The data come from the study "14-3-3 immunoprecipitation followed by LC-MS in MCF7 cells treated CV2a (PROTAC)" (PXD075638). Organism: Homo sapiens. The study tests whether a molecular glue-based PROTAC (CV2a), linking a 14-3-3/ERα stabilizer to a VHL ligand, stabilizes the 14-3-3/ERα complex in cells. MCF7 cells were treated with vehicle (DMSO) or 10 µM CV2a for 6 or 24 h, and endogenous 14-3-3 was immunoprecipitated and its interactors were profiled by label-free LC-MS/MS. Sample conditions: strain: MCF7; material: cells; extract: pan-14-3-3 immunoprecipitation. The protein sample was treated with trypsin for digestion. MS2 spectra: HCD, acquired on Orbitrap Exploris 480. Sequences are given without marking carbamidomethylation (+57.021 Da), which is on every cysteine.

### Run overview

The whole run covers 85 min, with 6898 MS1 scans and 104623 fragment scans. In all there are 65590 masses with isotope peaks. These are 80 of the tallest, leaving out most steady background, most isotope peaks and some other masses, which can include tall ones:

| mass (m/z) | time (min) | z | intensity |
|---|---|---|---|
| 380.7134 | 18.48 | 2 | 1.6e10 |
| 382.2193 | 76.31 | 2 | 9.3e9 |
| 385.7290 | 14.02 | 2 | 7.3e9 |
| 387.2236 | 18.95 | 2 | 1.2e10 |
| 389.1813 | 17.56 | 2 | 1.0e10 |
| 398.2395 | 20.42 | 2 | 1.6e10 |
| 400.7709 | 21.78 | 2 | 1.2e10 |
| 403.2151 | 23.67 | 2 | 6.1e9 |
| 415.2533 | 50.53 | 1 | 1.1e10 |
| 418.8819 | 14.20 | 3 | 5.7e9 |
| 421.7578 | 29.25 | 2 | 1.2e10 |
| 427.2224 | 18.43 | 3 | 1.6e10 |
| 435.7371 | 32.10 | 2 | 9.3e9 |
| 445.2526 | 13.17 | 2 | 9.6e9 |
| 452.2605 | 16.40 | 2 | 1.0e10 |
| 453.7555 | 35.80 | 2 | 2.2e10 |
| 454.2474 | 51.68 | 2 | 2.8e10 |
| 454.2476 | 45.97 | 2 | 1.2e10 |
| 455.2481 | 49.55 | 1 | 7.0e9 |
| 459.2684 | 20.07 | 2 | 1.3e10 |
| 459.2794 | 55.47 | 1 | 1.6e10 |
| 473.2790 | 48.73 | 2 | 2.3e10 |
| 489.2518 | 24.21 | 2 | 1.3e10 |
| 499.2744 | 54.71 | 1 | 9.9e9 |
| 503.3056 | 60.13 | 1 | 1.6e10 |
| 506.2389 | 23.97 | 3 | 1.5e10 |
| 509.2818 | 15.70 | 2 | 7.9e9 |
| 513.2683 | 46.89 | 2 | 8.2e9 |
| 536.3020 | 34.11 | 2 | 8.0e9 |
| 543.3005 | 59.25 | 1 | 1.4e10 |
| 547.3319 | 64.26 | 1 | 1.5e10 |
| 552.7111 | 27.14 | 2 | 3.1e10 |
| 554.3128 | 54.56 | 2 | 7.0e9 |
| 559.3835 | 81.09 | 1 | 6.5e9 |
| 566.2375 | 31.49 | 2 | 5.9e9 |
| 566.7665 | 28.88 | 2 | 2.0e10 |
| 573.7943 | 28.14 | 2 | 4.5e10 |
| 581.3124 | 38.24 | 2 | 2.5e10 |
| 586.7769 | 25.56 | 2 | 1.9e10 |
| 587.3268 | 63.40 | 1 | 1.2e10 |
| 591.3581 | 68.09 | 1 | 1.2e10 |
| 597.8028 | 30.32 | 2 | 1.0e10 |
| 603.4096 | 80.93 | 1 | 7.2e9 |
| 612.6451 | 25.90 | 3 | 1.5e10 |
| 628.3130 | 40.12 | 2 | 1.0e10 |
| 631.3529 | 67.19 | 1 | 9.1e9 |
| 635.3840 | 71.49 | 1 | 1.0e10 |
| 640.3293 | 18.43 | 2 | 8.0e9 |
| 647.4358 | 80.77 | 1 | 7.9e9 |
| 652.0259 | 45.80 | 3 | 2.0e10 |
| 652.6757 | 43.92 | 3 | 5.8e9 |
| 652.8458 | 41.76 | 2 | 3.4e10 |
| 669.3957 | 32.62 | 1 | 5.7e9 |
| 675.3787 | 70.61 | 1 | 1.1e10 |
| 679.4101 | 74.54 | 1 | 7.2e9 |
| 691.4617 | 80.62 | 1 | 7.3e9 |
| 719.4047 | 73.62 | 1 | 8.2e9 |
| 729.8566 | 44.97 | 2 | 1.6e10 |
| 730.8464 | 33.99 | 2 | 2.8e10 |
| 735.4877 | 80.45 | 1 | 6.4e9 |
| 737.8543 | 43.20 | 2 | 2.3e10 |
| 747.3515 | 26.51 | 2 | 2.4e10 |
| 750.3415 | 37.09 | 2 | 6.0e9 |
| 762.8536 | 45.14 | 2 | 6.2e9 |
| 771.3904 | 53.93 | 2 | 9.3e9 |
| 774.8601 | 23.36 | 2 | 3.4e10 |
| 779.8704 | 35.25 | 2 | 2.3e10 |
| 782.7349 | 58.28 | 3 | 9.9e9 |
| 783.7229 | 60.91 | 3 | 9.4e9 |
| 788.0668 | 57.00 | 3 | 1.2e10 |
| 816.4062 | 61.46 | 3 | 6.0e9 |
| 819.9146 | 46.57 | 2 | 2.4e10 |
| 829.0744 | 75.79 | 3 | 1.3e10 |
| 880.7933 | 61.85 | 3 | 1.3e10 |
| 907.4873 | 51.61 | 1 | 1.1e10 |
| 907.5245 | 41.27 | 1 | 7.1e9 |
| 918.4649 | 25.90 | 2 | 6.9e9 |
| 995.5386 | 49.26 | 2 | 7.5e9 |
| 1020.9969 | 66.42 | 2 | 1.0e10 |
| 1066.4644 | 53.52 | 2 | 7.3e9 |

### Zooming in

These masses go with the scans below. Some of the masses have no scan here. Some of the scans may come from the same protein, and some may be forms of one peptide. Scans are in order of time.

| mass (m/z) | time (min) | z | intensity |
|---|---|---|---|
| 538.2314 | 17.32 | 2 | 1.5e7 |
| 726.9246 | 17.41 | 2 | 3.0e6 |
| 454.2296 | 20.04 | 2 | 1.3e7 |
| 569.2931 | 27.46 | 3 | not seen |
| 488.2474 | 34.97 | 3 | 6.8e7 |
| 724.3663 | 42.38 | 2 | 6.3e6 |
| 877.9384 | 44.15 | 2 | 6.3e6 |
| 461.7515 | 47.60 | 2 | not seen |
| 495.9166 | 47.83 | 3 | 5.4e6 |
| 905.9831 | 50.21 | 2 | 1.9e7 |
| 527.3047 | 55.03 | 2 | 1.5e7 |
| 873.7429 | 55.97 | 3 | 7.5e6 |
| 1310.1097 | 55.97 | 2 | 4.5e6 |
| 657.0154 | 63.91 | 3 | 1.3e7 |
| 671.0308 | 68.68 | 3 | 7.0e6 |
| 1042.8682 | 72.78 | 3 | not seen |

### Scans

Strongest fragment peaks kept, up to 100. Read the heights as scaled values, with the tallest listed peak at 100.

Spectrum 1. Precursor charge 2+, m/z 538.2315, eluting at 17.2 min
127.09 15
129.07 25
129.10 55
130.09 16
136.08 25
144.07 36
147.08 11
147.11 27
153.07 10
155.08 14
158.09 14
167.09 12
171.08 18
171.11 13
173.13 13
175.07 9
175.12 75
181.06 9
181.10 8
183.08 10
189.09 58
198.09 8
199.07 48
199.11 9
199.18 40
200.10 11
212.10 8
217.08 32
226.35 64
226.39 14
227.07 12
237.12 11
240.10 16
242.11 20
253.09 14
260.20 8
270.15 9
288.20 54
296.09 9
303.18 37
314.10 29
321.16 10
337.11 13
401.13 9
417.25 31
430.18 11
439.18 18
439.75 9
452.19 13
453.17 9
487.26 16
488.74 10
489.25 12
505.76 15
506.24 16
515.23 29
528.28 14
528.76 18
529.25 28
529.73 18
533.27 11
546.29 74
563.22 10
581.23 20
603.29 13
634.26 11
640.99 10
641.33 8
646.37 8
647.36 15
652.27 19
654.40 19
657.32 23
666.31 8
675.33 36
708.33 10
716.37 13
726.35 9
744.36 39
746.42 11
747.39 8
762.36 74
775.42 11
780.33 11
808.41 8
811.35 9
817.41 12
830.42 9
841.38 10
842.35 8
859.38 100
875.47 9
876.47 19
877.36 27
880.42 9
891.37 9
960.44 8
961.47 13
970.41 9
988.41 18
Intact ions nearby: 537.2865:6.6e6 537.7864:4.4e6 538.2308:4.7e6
Plausible peptides:
- DTD[Dehydrated]SEEEIR [low]
- DTDS[Dehydrated]EEEIR [very low]
The peaks do not settle the modification site.
Fragment annotation, taking the likeliest candidate: 158.09 -> y1-NH3; 175.12 -> y1; 189.09 -> a2; 199.07 -> b2-H2O; 217.08 -> b2; 288.20 -> y2; 296.09 -> b3-H2O; 314.10 -> b3; 401.13 -> b4; 417.25 -> y3; 528.28 -> y4-H2O; 546.29 -> y4; 657.32 -> y5-H2O; 675.33 -> y5; 744.36 -> y6-H2O; 762.36 -> y6; 841.38 -> y7-H2O; 842.35 -> y7-NH3; 859.38 -> y7

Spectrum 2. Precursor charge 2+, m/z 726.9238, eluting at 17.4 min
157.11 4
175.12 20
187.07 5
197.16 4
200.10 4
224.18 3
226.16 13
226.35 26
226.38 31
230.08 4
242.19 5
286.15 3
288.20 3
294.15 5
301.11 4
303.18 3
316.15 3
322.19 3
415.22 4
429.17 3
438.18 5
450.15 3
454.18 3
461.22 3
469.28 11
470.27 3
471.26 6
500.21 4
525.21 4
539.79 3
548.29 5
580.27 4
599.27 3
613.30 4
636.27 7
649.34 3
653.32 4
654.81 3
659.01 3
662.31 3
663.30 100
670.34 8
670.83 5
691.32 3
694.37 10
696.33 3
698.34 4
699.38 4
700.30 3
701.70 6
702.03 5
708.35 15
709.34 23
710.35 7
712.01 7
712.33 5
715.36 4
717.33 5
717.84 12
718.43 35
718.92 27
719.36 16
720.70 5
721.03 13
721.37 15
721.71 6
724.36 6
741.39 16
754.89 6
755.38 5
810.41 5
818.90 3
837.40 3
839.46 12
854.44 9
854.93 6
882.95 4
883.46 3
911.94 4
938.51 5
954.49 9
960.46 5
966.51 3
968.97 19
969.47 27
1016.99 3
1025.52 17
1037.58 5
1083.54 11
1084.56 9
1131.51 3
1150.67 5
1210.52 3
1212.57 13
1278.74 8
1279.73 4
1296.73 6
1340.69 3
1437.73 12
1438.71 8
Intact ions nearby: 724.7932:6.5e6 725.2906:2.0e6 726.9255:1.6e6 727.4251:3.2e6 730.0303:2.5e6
Plausible peptides:
- RVIANQQQVLQR [high]
Fragment annotation: 157.11 -> y1-H2O; 175.12 -> y1; 286.15 -> y2-NH3; 303.18 -> y2; 938.51 -> b8; 1037.58 -> b9; 1150.67 -> b10; 1296.73 -> y11

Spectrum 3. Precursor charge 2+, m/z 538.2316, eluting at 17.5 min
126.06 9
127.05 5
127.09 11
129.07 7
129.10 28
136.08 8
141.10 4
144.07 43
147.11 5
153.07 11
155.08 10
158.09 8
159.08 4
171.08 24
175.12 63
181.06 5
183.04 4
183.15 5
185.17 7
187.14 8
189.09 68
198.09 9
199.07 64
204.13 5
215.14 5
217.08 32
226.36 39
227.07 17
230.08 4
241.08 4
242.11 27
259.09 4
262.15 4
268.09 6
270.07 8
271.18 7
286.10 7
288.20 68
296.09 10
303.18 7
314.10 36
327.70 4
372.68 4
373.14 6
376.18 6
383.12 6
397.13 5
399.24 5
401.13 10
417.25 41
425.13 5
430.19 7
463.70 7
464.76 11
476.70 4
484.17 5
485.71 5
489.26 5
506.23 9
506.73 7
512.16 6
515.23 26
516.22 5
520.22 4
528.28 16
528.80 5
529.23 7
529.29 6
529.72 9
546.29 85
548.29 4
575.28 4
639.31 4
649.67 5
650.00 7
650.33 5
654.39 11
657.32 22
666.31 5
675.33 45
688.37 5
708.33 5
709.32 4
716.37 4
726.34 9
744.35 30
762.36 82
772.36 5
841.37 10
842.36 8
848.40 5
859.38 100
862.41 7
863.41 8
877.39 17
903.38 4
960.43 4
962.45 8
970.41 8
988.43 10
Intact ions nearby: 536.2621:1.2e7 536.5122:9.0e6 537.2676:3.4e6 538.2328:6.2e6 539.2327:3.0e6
Plausible peptides:
- DTD[Dehydrated]SEEEIR [moderate]
- DTDS[Dehydrated]EEEIR [very low]
The peaks do not settle the modification site.
Fragment annotation, taking the likeliest candidate: 158.09 -> y1-NH3; 175.12 -> y1; 189.09 -> a2; 199.07 -> b2-H2O; 217.08 -> b2; 241.08 -> internal EE-H2O; 259.09 -> internal EE; 271.18 -> y2-NH3; 286.10 -> a3; 288.20 -> y2; 296.09 -> b3-H2O; 314.10 -> b3; 372.68 -> y6-H2O^2; 373.14 -> a4; 383.12 -> b4-H2O; 399.24 -> y3-H2O; 401.13 -> b4; 417.25 -> y3; 430.19 -> y7^2; 512.16 -> b5-H2O; 528.28 -> y4-H2O; 529.23 -> precursor-H2O^2; 529.72 -> precursor-H2O^2 M+1; 546.29 -> y4; 657.32 -> y5-H2O; 675.33 -> y5; 744.35 -> y6-H2O; 762.36 -> y6; 841.37 -> y7-H2O; 842.36 -> y7-NH3; 859.38 -> y7; 960.43 -> y8

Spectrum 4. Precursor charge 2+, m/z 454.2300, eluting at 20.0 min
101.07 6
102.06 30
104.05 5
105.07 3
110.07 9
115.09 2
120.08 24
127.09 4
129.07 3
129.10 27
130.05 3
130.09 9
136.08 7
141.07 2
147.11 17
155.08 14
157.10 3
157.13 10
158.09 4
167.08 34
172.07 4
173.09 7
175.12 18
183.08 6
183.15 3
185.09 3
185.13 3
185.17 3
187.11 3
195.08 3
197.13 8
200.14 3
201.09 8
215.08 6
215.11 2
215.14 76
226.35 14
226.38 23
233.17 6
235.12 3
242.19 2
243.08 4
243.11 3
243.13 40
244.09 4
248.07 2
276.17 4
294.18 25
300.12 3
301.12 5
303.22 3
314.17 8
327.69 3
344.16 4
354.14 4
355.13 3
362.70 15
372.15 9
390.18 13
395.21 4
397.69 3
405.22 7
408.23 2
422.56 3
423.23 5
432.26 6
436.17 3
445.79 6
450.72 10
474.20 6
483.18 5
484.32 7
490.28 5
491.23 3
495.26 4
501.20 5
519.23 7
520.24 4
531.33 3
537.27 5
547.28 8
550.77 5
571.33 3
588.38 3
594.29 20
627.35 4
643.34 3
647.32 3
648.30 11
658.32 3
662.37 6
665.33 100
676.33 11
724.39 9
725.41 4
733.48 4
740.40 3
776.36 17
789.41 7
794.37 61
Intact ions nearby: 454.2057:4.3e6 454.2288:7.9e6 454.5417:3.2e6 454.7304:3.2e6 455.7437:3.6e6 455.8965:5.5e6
Plausible peptides:
- IEAGNEFK [very high]
Fragment annotation: 101.07 -> internal AG-CO; 102.06 -> imm(E); 120.08 -> imm(F); 129.07 -> internal AG; 129.10 -> y1-H2O; 130.09 -> y1-NH3; 147.11 -> y1; 172.07 -> internal GN; 173.09 -> internal EA-CO; 183.08 -> internal EA-H2O; 201.09 -> internal EA; 215.14 -> a2; 243.11 -> internal AGN; 243.13 -> b2; 244.09 -> internal NE; 276.17 -> y2-H2O; 294.18 -> y2; 301.12 -> internal GNE; 314.17 -> b3; 372.15 -> internal EAGN; 397.69 -> y7^2; 405.22 -> y3-H2O; 423.23 -> y3; 520.24 -> y4-NH3; 537.27 -> y4; 594.29 -> y5; 647.32 -> y6-H2O; 648.30 -> y6-NH3; 665.33 -> y6; 776.36 -> y7-H2O; 794.37 -> y7

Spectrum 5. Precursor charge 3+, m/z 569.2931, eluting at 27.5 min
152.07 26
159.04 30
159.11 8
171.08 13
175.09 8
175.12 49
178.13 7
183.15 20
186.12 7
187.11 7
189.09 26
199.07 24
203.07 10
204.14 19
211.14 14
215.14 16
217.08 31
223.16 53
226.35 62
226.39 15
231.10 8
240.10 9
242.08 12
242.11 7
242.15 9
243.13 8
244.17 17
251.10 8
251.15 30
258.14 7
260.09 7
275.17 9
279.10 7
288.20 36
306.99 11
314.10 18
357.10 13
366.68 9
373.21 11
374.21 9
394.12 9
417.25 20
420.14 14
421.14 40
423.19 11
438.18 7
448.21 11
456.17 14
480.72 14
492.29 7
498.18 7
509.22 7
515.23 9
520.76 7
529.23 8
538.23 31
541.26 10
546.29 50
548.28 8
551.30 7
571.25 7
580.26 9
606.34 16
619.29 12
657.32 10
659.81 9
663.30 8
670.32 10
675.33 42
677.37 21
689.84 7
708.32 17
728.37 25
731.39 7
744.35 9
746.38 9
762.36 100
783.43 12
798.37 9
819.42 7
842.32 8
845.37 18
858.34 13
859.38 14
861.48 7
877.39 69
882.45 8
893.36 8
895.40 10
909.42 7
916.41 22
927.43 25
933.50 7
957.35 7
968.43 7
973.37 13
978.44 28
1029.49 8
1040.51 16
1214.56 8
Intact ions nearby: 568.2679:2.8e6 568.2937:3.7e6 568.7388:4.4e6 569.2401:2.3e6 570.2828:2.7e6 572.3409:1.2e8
Plausible peptides:
- HIIQNALAHCCLAGK [very high]
Fragment annotation: 186.12 -> y2-H2O; 187.11 -> y2-NH3; 204.14 -> y2; 223.16 -> a2; 251.15 -> b2; 258.14 -> y3-NH3; 275.17 -> y3; 423.19 -> y7^2; 492.29 -> b4; 548.28 -> y5; 606.34 -> b5; 659.81 -> b11^2; 663.30 -> y12-NH3^2; 677.37 -> b6; 708.32 -> y6; 728.37 -> y13^2; 845.37 -> y7; 861.48 -> b8; 916.41 -> y8; 1029.49 -> y9; 1214.56 -> y11

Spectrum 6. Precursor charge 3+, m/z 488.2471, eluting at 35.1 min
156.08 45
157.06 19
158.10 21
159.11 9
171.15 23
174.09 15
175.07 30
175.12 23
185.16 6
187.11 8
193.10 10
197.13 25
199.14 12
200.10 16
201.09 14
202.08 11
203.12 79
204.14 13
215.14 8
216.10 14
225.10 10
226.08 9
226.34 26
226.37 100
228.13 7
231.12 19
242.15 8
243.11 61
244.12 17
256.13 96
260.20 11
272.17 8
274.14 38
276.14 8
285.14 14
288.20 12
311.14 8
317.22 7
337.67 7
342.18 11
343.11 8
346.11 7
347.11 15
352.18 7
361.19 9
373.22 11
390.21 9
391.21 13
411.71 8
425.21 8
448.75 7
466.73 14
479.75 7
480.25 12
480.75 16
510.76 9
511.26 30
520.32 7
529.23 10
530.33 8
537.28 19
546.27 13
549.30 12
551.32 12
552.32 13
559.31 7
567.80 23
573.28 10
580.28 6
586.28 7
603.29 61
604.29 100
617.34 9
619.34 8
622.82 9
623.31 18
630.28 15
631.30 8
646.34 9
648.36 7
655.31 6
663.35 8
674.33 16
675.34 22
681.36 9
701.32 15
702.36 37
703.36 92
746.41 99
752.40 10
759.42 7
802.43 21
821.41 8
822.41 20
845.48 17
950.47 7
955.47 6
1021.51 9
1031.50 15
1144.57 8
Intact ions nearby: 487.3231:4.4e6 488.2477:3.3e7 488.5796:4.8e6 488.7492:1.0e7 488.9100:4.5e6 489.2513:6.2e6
Plausible peptides:
- NSQLAQFHFTNR [high]
Fragment annotation: 174.09 -> a2; 175.12 -> y1; 202.08 -> b2; 337.67 -> y5^2; 390.21 -> y3; 510.76 -> y8^2; 537.28 -> y4; 674.33 -> y5; 821.41 -> y6

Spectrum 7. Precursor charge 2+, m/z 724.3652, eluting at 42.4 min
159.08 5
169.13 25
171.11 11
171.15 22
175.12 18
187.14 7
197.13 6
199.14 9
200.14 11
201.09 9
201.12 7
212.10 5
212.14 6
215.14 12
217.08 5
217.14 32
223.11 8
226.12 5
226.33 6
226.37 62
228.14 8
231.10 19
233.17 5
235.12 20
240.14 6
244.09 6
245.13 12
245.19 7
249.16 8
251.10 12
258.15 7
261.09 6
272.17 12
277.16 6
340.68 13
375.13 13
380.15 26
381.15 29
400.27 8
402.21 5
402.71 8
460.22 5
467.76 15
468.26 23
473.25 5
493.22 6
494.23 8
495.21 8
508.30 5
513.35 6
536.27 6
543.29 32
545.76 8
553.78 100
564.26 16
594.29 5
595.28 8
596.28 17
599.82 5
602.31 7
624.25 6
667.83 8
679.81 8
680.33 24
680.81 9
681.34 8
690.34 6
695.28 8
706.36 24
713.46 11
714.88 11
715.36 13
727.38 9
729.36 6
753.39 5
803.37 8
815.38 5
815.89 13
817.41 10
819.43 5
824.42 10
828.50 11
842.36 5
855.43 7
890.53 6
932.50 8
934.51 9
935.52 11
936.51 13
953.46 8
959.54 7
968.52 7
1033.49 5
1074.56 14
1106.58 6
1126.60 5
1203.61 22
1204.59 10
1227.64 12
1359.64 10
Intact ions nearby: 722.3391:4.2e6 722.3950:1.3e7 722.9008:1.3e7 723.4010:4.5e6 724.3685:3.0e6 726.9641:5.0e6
Plausible peptides:
- LMEDMDTVIKPR [very high]
Fragment annotation: 175.12 -> y1; 217.14 -> a2; 245.13 -> b2; 272.17 -> y2; 400.27 -> y3; 513.35 -> y4; 602.31 -> y10^2; 667.83 -> y11^2; 713.46 -> y6; 715.36 -> precursor-H2O^2; 828.50 -> y7; 959.54 -> y8; 1074.56 -> y9; 1203.61 -> y10

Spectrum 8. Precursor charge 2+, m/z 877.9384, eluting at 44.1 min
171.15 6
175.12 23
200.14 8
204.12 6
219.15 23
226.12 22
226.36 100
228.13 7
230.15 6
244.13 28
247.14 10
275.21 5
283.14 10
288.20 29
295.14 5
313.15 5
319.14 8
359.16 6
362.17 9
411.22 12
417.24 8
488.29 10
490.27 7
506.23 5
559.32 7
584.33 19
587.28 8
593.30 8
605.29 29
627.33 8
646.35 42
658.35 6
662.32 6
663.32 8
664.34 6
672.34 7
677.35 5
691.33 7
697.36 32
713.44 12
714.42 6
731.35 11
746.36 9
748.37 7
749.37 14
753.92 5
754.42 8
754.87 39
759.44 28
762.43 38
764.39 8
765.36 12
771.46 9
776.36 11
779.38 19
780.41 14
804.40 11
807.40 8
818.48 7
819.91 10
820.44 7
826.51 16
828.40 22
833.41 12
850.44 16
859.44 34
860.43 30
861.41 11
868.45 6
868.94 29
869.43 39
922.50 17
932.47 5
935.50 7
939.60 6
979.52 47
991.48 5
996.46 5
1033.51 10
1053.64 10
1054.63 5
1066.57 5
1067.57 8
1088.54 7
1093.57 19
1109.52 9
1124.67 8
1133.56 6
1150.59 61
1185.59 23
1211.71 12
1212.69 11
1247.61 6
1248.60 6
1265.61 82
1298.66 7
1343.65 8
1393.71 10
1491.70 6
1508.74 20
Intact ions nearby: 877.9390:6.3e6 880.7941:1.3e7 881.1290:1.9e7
Plausible peptides:
- VFDKDGNGYISAAELR [very high]
Fragment annotation: 175.12 -> y1; 219.15 -> a2; 244.13 -> internal DK; 247.14 -> b2; 288.20 -> y2; 362.17 -> b3; 417.24 -> y3; 488.29 -> y4; 490.27 -> b4; 506.23 -> internal FDKD; 559.32 -> y5; 587.28 -> b5-H2O; 605.29 -> b5; 646.35 -> y6; 662.32 -> b6; 697.36 -> y13^2; 746.36 -> y14-NH3^2; 748.37 -> a7; 754.87 -> y14^2; 759.44 -> y7; 776.36 -> b7; 828.40 -> y15^2; 868.94 -> precursor-H2O^2; 869.43 -> precursor-NH3^2; 922.50 -> y8; 979.52 -> y9; 1093.57 -> y10; 1133.56 -> y11-NH3; 1150.59 -> y11; 1247.61 -> y12-H2O; 1265.61 -> y12; 1393.71 -> y13; 1491.70 -> y14-NH3; 1508.74 -> y14

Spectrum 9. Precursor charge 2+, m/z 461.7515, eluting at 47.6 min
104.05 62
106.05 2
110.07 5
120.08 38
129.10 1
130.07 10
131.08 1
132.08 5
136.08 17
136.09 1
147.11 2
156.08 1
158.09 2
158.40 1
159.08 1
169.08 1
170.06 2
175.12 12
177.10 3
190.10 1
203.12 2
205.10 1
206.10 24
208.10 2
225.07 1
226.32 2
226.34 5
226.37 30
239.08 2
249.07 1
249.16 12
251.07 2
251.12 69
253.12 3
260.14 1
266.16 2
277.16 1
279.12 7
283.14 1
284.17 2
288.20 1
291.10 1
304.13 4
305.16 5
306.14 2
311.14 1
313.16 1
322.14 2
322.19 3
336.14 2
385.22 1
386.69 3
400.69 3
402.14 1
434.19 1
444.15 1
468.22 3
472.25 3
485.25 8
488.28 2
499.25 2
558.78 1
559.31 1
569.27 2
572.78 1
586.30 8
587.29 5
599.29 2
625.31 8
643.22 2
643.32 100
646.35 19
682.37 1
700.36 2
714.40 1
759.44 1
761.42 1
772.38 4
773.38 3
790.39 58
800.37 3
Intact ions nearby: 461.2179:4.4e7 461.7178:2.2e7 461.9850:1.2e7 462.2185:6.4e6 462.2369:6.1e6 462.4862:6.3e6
Against scan 8, this peptide measures about 832.37 Da lighter. Shared peaks include that scan's y1, y2, y4, y5, y6 and y7.
Plausible peptides:
- YISAAELR [moderate]
Fragment annotation: 136.08 -> imm(Y); 158.09 -> y1-NH3; 175.12 -> y1; 249.16 -> a2; 277.16 -> b2; 288.20 -> y2; 488.28 -> y4; 559.31 -> y5; 646.35 -> y6; 759.44 -> y7

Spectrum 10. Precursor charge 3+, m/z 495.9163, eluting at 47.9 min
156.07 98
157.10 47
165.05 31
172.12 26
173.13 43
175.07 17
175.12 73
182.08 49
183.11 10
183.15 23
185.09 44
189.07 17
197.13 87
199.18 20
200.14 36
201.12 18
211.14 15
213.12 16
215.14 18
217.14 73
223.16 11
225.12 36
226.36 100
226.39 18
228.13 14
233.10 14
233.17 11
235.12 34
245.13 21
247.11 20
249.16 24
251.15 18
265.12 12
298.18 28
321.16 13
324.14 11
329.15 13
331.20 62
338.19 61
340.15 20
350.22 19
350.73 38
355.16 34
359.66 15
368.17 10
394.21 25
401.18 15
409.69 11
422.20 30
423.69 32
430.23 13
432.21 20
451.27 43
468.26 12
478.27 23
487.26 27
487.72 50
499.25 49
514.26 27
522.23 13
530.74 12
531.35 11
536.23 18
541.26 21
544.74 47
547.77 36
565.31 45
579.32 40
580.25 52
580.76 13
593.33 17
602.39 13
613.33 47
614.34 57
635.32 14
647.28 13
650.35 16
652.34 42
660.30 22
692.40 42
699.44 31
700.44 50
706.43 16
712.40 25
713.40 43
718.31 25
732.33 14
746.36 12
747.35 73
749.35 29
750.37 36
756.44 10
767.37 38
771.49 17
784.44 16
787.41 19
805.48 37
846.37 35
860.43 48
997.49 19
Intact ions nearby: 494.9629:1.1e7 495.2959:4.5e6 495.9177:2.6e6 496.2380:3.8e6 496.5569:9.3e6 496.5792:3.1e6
Plausible peptides:
- MLFPHISPCEVR [high]
Fragment annotation: 175.12 -> y1; 217.14 -> a2; 245.13 -> b2; 422.20 -> y7-NH3^2; 499.25 -> y8^2; 547.77 -> y9^2; 660.30 -> y5; 747.35 -> y6; 860.43 -> y7; 997.49 -> y8
Likely interfering peptide: REDLVVAPAGITLK, charge 3, m/z 494.63; its peaks: 401.18 -> b3; 514.26 -> b4; 531.35 -> y5; 602.39 -> y6; 613.33 -> b5; 699.44 -> y7; 712.40 -> b6

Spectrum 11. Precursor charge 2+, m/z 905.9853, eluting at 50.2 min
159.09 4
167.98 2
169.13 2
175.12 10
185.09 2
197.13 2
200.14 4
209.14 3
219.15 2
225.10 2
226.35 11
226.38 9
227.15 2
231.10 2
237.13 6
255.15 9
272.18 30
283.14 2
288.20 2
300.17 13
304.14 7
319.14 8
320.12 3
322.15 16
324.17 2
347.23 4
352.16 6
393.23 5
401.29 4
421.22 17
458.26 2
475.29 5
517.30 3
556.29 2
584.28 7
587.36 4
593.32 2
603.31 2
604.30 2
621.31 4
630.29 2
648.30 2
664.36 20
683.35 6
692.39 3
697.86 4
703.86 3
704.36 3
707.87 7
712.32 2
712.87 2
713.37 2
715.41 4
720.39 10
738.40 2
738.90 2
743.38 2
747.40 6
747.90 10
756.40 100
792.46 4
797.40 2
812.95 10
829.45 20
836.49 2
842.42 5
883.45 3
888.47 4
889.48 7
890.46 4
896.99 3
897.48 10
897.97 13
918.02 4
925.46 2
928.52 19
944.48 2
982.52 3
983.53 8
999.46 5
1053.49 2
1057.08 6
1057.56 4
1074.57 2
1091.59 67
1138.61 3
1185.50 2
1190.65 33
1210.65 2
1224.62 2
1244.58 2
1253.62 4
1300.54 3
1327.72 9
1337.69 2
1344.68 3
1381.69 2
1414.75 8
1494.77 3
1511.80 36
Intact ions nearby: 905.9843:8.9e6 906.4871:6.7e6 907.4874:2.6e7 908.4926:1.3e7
Plausible peptides:
- WLPSHVYVNQGEILR [very high]
Fragment annotation: 159.09 -> imm(W); 175.12 -> y1; 185.09 -> internal PS; 209.14 -> internal HV-CO; 225.10 -> internal SH; 237.13 -> internal HV; 272.18 -> a2; 288.20 -> y2; 300.17 -> b2; 304.14 -> internal PSH-H2O; 322.15 -> internal PSH; 324.17 -> internal SHV; 401.29 -> y3; 421.22 -> internal PSHV; 584.28 -> internal PSHVY; 587.36 -> y5; 593.32 -> a5; 603.31 -> b5-H2O; 604.30 -> b10-NH3^2; 621.31 -> b5; 664.36 -> y11^2; 683.35 -> internal PSHVYV; 692.39 -> a6; 707.87 -> y12^2; 715.41 -> y6; 720.39 -> b6; 747.40 -> y13-H2O^2; 747.90 -> y13-NH3^2; 756.40 -> y13^2; 812.95 -> y14^2; 829.45 -> y7; 883.45 -> b7; 896.99 -> precursor-H2O^2; 897.48 -> precursor-NH3^2; 897.97 -> precursor-NH3^2 M+1; 928.52 -> y8; 982.52 -> b8; 1074.57 -> y9-NH3; 1091.59 -> y9; 1190.65 -> y10; 1224.62 -> b10; 1327.72 -> y11; 1414.75 -> y12; 1494.77 -> y13-NH3; 1511.80 -> y13

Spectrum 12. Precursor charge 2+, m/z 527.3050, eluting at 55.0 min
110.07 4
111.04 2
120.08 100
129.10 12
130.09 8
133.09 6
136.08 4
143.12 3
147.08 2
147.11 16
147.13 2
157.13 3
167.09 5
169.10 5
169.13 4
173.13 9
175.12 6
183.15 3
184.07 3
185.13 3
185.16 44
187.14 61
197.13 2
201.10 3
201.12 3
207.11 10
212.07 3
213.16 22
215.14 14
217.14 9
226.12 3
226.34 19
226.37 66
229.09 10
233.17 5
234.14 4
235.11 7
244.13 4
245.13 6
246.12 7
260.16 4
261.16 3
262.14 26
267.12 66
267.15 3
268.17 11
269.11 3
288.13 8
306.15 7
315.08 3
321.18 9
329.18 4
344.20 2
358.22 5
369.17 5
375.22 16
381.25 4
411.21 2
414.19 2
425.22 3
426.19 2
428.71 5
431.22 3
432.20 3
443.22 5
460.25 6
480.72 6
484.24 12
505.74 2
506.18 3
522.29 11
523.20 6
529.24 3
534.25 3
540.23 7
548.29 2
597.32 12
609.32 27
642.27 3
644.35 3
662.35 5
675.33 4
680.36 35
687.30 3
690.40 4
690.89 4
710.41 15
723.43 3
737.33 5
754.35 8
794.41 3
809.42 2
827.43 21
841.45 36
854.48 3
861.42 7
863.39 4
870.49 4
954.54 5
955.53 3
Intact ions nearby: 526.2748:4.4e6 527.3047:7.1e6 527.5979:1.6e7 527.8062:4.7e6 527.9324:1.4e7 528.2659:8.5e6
Plausible peptides:
- VLMLLYSSK [very high]
Fragment annotation: 129.10 -> y1-H2O; 130.09 -> y1-NH3; 136.08 -> imm(Y); 147.11 -> y1; 185.16 -> a2; 213.16 -> b2; 234.14 -> y2; 321.18 -> y3; 344.20 -> b3; 484.24 -> y4; 597.32 -> y5; 710.41 -> y6; 841.45 -> y7; 954.54 -> y8

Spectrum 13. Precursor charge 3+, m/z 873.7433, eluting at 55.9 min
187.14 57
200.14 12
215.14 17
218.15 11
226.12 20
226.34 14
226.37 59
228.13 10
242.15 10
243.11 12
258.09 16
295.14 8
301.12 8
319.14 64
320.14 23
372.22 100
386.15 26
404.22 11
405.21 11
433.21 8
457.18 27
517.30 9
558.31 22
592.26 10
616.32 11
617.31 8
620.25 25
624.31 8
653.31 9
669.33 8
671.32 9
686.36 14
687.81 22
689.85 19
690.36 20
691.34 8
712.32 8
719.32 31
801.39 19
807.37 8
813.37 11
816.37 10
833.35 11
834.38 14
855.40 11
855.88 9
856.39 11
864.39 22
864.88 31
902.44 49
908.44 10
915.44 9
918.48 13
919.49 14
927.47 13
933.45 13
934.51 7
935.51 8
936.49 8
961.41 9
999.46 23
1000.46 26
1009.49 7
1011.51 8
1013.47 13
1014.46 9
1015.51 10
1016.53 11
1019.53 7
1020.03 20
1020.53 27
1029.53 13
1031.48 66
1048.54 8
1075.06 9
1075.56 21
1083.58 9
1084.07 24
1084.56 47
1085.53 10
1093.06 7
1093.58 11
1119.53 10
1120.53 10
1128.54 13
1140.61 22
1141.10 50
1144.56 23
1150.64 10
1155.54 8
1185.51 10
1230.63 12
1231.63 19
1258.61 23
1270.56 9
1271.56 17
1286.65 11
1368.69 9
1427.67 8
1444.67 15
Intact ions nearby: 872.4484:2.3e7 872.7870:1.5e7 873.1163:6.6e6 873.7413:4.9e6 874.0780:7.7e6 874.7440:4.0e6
Plausible peptides:
- TLPCQAYVNQGENLETDQWPQK [very high]
Fragment annotation: 187.14 -> a2; 215.14 -> b2; 301.12 -> internal GEN; 372.22 -> y3; 386.15 -> internal PCQ; 457.18 -> internal PCQA; 558.31 -> y4; 620.25 -> internal PCQAY; 653.31 -> b6-H2O; 669.33 -> y5-NH3; 671.32 -> b6; 686.36 -> y5; 719.32 -> internal PCQAYV; 801.39 -> y6; 816.37 -> b7-H2O; 834.38 -> b7; 902.44 -> y7; 915.44 -> b8-H2O; 933.45 -> b8; 1013.47 -> y8-H2O; 1014.46 -> y8-NH3; 1031.48 -> y8; 1144.56 -> y9; 1258.61 -> y10; 1444.67 -> y12

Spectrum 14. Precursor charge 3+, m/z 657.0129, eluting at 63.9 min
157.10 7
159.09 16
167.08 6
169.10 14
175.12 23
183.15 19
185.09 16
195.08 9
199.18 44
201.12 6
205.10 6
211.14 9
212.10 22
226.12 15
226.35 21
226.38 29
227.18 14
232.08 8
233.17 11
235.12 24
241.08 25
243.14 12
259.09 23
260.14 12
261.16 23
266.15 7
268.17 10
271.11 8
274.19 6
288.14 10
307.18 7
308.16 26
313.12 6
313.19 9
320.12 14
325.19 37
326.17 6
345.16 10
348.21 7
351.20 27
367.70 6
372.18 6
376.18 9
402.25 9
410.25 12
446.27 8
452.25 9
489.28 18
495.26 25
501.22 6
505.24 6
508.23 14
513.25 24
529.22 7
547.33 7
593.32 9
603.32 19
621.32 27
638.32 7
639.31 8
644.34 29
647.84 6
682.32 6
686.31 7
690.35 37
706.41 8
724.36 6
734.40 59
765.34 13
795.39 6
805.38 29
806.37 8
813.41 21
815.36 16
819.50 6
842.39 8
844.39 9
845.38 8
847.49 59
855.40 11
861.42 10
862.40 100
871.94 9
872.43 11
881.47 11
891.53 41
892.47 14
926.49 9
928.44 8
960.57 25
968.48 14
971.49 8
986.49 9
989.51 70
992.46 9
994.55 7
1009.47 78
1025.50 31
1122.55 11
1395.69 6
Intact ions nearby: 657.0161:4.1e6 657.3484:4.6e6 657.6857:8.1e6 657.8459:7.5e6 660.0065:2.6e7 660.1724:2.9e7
Plausible peptides:
- LIPHLCILFGDSNSQVR [high]
Fragment annotation: 175.12 -> y1; 199.18 -> a2; 227.18 -> b2; 274.19 -> y2; 320.12 -> internal FGD; 348.21 -> internal IPH; 367.70 -> b6^2; 402.25 -> y3; 489.28 -> y4; 505.24 -> y9^2; 508.23 -> internal PHLC; 603.32 -> y5; 621.32 -> internal PHLCI; 690.35 -> y6; 706.41 -> a6; 734.40 -> b6; 805.38 -> y7; 844.39 -> y8-H2O; 845.38 -> y8-NH3; 847.49 -> b7; 862.40 -> y8; 871.94 -> y15^2; 872.43 -> y15^2 M+1; 960.57 -> b8; 1009.47 -> y9; 1122.55 -> y10

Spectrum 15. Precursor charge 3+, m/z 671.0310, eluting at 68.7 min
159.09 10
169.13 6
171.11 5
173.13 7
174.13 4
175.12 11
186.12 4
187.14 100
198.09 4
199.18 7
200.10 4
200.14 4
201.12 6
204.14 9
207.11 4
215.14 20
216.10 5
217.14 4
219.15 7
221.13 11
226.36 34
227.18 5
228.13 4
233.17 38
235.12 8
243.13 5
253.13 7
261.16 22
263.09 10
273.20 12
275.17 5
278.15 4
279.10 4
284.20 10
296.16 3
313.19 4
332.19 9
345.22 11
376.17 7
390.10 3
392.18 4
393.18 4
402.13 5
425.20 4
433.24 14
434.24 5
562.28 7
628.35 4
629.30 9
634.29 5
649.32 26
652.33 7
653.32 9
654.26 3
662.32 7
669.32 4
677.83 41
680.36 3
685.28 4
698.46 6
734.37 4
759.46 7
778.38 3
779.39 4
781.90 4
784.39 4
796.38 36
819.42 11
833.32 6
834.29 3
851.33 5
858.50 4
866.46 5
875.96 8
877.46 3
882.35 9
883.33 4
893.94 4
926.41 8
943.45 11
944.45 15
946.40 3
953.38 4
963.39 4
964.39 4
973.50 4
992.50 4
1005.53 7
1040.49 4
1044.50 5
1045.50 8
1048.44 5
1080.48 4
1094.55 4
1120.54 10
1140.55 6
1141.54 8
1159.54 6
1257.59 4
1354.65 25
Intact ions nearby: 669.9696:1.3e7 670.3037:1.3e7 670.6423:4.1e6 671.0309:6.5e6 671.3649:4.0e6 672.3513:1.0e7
Plausible peptides:
- IFIGLIPHDQGNFVN[Deamidated]GIR [high]
- IFIGLIPHDQGN[Deamidated]FVNGIR [very low]
The peaks do not settle the modification site.
Fragment annotation, taking the likeliest candidate: 175.12 -> y1; 233.17 -> a2; 261.16 -> b2; 284.20 -> internal IGL; 345.22 -> y3; 629.30 -> y11^2; 669.32 -> y12-NH3^2; 677.83 -> y12^2; 734.37 -> y13^2; 819.42 -> y15^2; 875.96 -> y16^2; 877.46 -> y8; 1120.54 -> y10; 1257.59 -> y11; 1354.65 -> y12

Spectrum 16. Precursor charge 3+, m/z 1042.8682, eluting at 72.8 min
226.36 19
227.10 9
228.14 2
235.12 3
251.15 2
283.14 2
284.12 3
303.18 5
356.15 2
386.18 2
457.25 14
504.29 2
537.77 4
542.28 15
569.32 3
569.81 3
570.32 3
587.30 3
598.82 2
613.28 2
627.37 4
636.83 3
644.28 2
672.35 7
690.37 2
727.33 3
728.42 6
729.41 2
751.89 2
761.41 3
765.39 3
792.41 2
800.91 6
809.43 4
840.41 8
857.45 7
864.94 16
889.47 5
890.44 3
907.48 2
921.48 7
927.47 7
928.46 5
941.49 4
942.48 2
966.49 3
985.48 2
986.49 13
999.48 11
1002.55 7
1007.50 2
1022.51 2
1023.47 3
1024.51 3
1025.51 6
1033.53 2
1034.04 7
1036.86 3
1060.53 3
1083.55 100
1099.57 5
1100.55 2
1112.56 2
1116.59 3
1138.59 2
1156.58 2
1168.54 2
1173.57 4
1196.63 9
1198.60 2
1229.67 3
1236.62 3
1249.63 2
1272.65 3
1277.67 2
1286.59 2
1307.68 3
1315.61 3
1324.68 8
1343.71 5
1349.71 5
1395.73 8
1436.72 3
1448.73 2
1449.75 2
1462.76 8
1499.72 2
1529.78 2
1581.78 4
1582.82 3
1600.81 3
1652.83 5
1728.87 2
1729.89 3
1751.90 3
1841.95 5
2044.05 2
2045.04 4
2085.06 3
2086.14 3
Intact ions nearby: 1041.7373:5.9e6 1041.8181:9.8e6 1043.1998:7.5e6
Plausible peptides:
- TTPEGSELNIPHVVAWAQIPEETGLPQGR [very high]
Fragment annotation: 227.10 -> internal PE; 228.14 -> internal LN; 235.12 -> internal PH; 284.12 -> internal PEG; 356.15 -> internal PEE; 386.18 -> internal WAQ; 457.25 -> y4; 504.29 -> internal PHVVA; 542.28 -> y10^2; 598.82 -> y11^2; 613.28 -> internal PEGSEL; 690.37 -> internal PHVVAW; 728.42 -> y7; 840.41 -> y8-NH3; 857.45 -> y8; 986.49 -> y9; 1022.51 -> b19^2; 1024.51 -> b10-H2O; 1034.04 -> y19-H2O^2; 1036.86 -> precursor-H2O^3; 1083.55 -> y10; 1099.57 -> y20^2; 1196.63 -> y11; 1277.67 -> y23^2; 1307.68 -> y12-NH3; 1324.68 -> y12; 1349.71 -> y25^2; 1395.73 -> y13; 1462.76 -> y27^2; 1581.78 -> y14; 1652.83 -> y15; 1751.90 -> y16; 2044.05 -> b19; 2085.06 -> y19

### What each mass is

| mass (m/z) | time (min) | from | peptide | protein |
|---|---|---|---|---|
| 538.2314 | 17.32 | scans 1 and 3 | DTD[Dehydrated]SEEEIR (site uncertain) | CALM1 |
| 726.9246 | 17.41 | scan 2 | RVIANQQQVLQR | PTOV1 |
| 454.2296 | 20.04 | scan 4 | IEAGNEFK | DAPK3 |
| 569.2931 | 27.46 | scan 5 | HIIQNALAHCCLAGK | CAMSAP2 |
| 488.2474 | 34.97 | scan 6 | NSQLAQFHFTNR | PTOV1 |
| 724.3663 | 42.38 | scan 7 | LMEDMDTVIKPR | CAMSAP2 |
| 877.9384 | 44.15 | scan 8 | VFDKDGNGYISAAELR | CALM1 |
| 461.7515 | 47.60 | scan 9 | YISAAELR (uncertain) | CALM1, if the peptide is right |
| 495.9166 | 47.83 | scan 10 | MLFPHISPCEVR | PTOV1 |
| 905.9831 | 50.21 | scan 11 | WLPSHVYVNQGEILR | PTOV1 |
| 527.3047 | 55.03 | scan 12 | VLMLLYSSK | PTOV1 (or a close relative) |
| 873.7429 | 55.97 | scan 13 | TLPCQAYVNQGENLETDQWPQK | PTOV1 |
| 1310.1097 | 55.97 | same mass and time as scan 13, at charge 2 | TLPCQAYVNQGENLETDQWPQK | PTOV1 |
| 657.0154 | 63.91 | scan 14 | LIPHLCILFGDSNSQVR | CLASP2 |
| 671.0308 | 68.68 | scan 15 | IFIGLIPHDQGNFVN[Deamidated]GIR (site uncertain) | PTOV1 |
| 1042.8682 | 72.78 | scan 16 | TTPEGSELNIPHVVAWAQIPEETGLPQGR | CAMSAP2 |

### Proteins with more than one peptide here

- Scans 1, 3 and 8: 2 peptides of Calmodulin-1 (CALM1, P0DP23). These scans cover residues 79-87 and 92-107 of its 149 residues. Scan 9 may belong here too.
- Scans 2, 6, 10, 11, 12, 13 and 15: 7 peptides of Prostate tumor-overexpressed gene 1 protein (PTOV1, Q86YD1). These scans cover residues 118-139, 159-170, 190-210, 280-294 and 374-403 of its 416 residues. 1 of the peptides could also come from a close relative.
- Scans 5, 7 and 16: 3 peptides of Calmodulin-regulated spectrin-associated protein 2 (CAMSAP2, Q08AD1). These scans cover residues 723-751, 1244-1255 and 1363-1377 of its 1489 residues.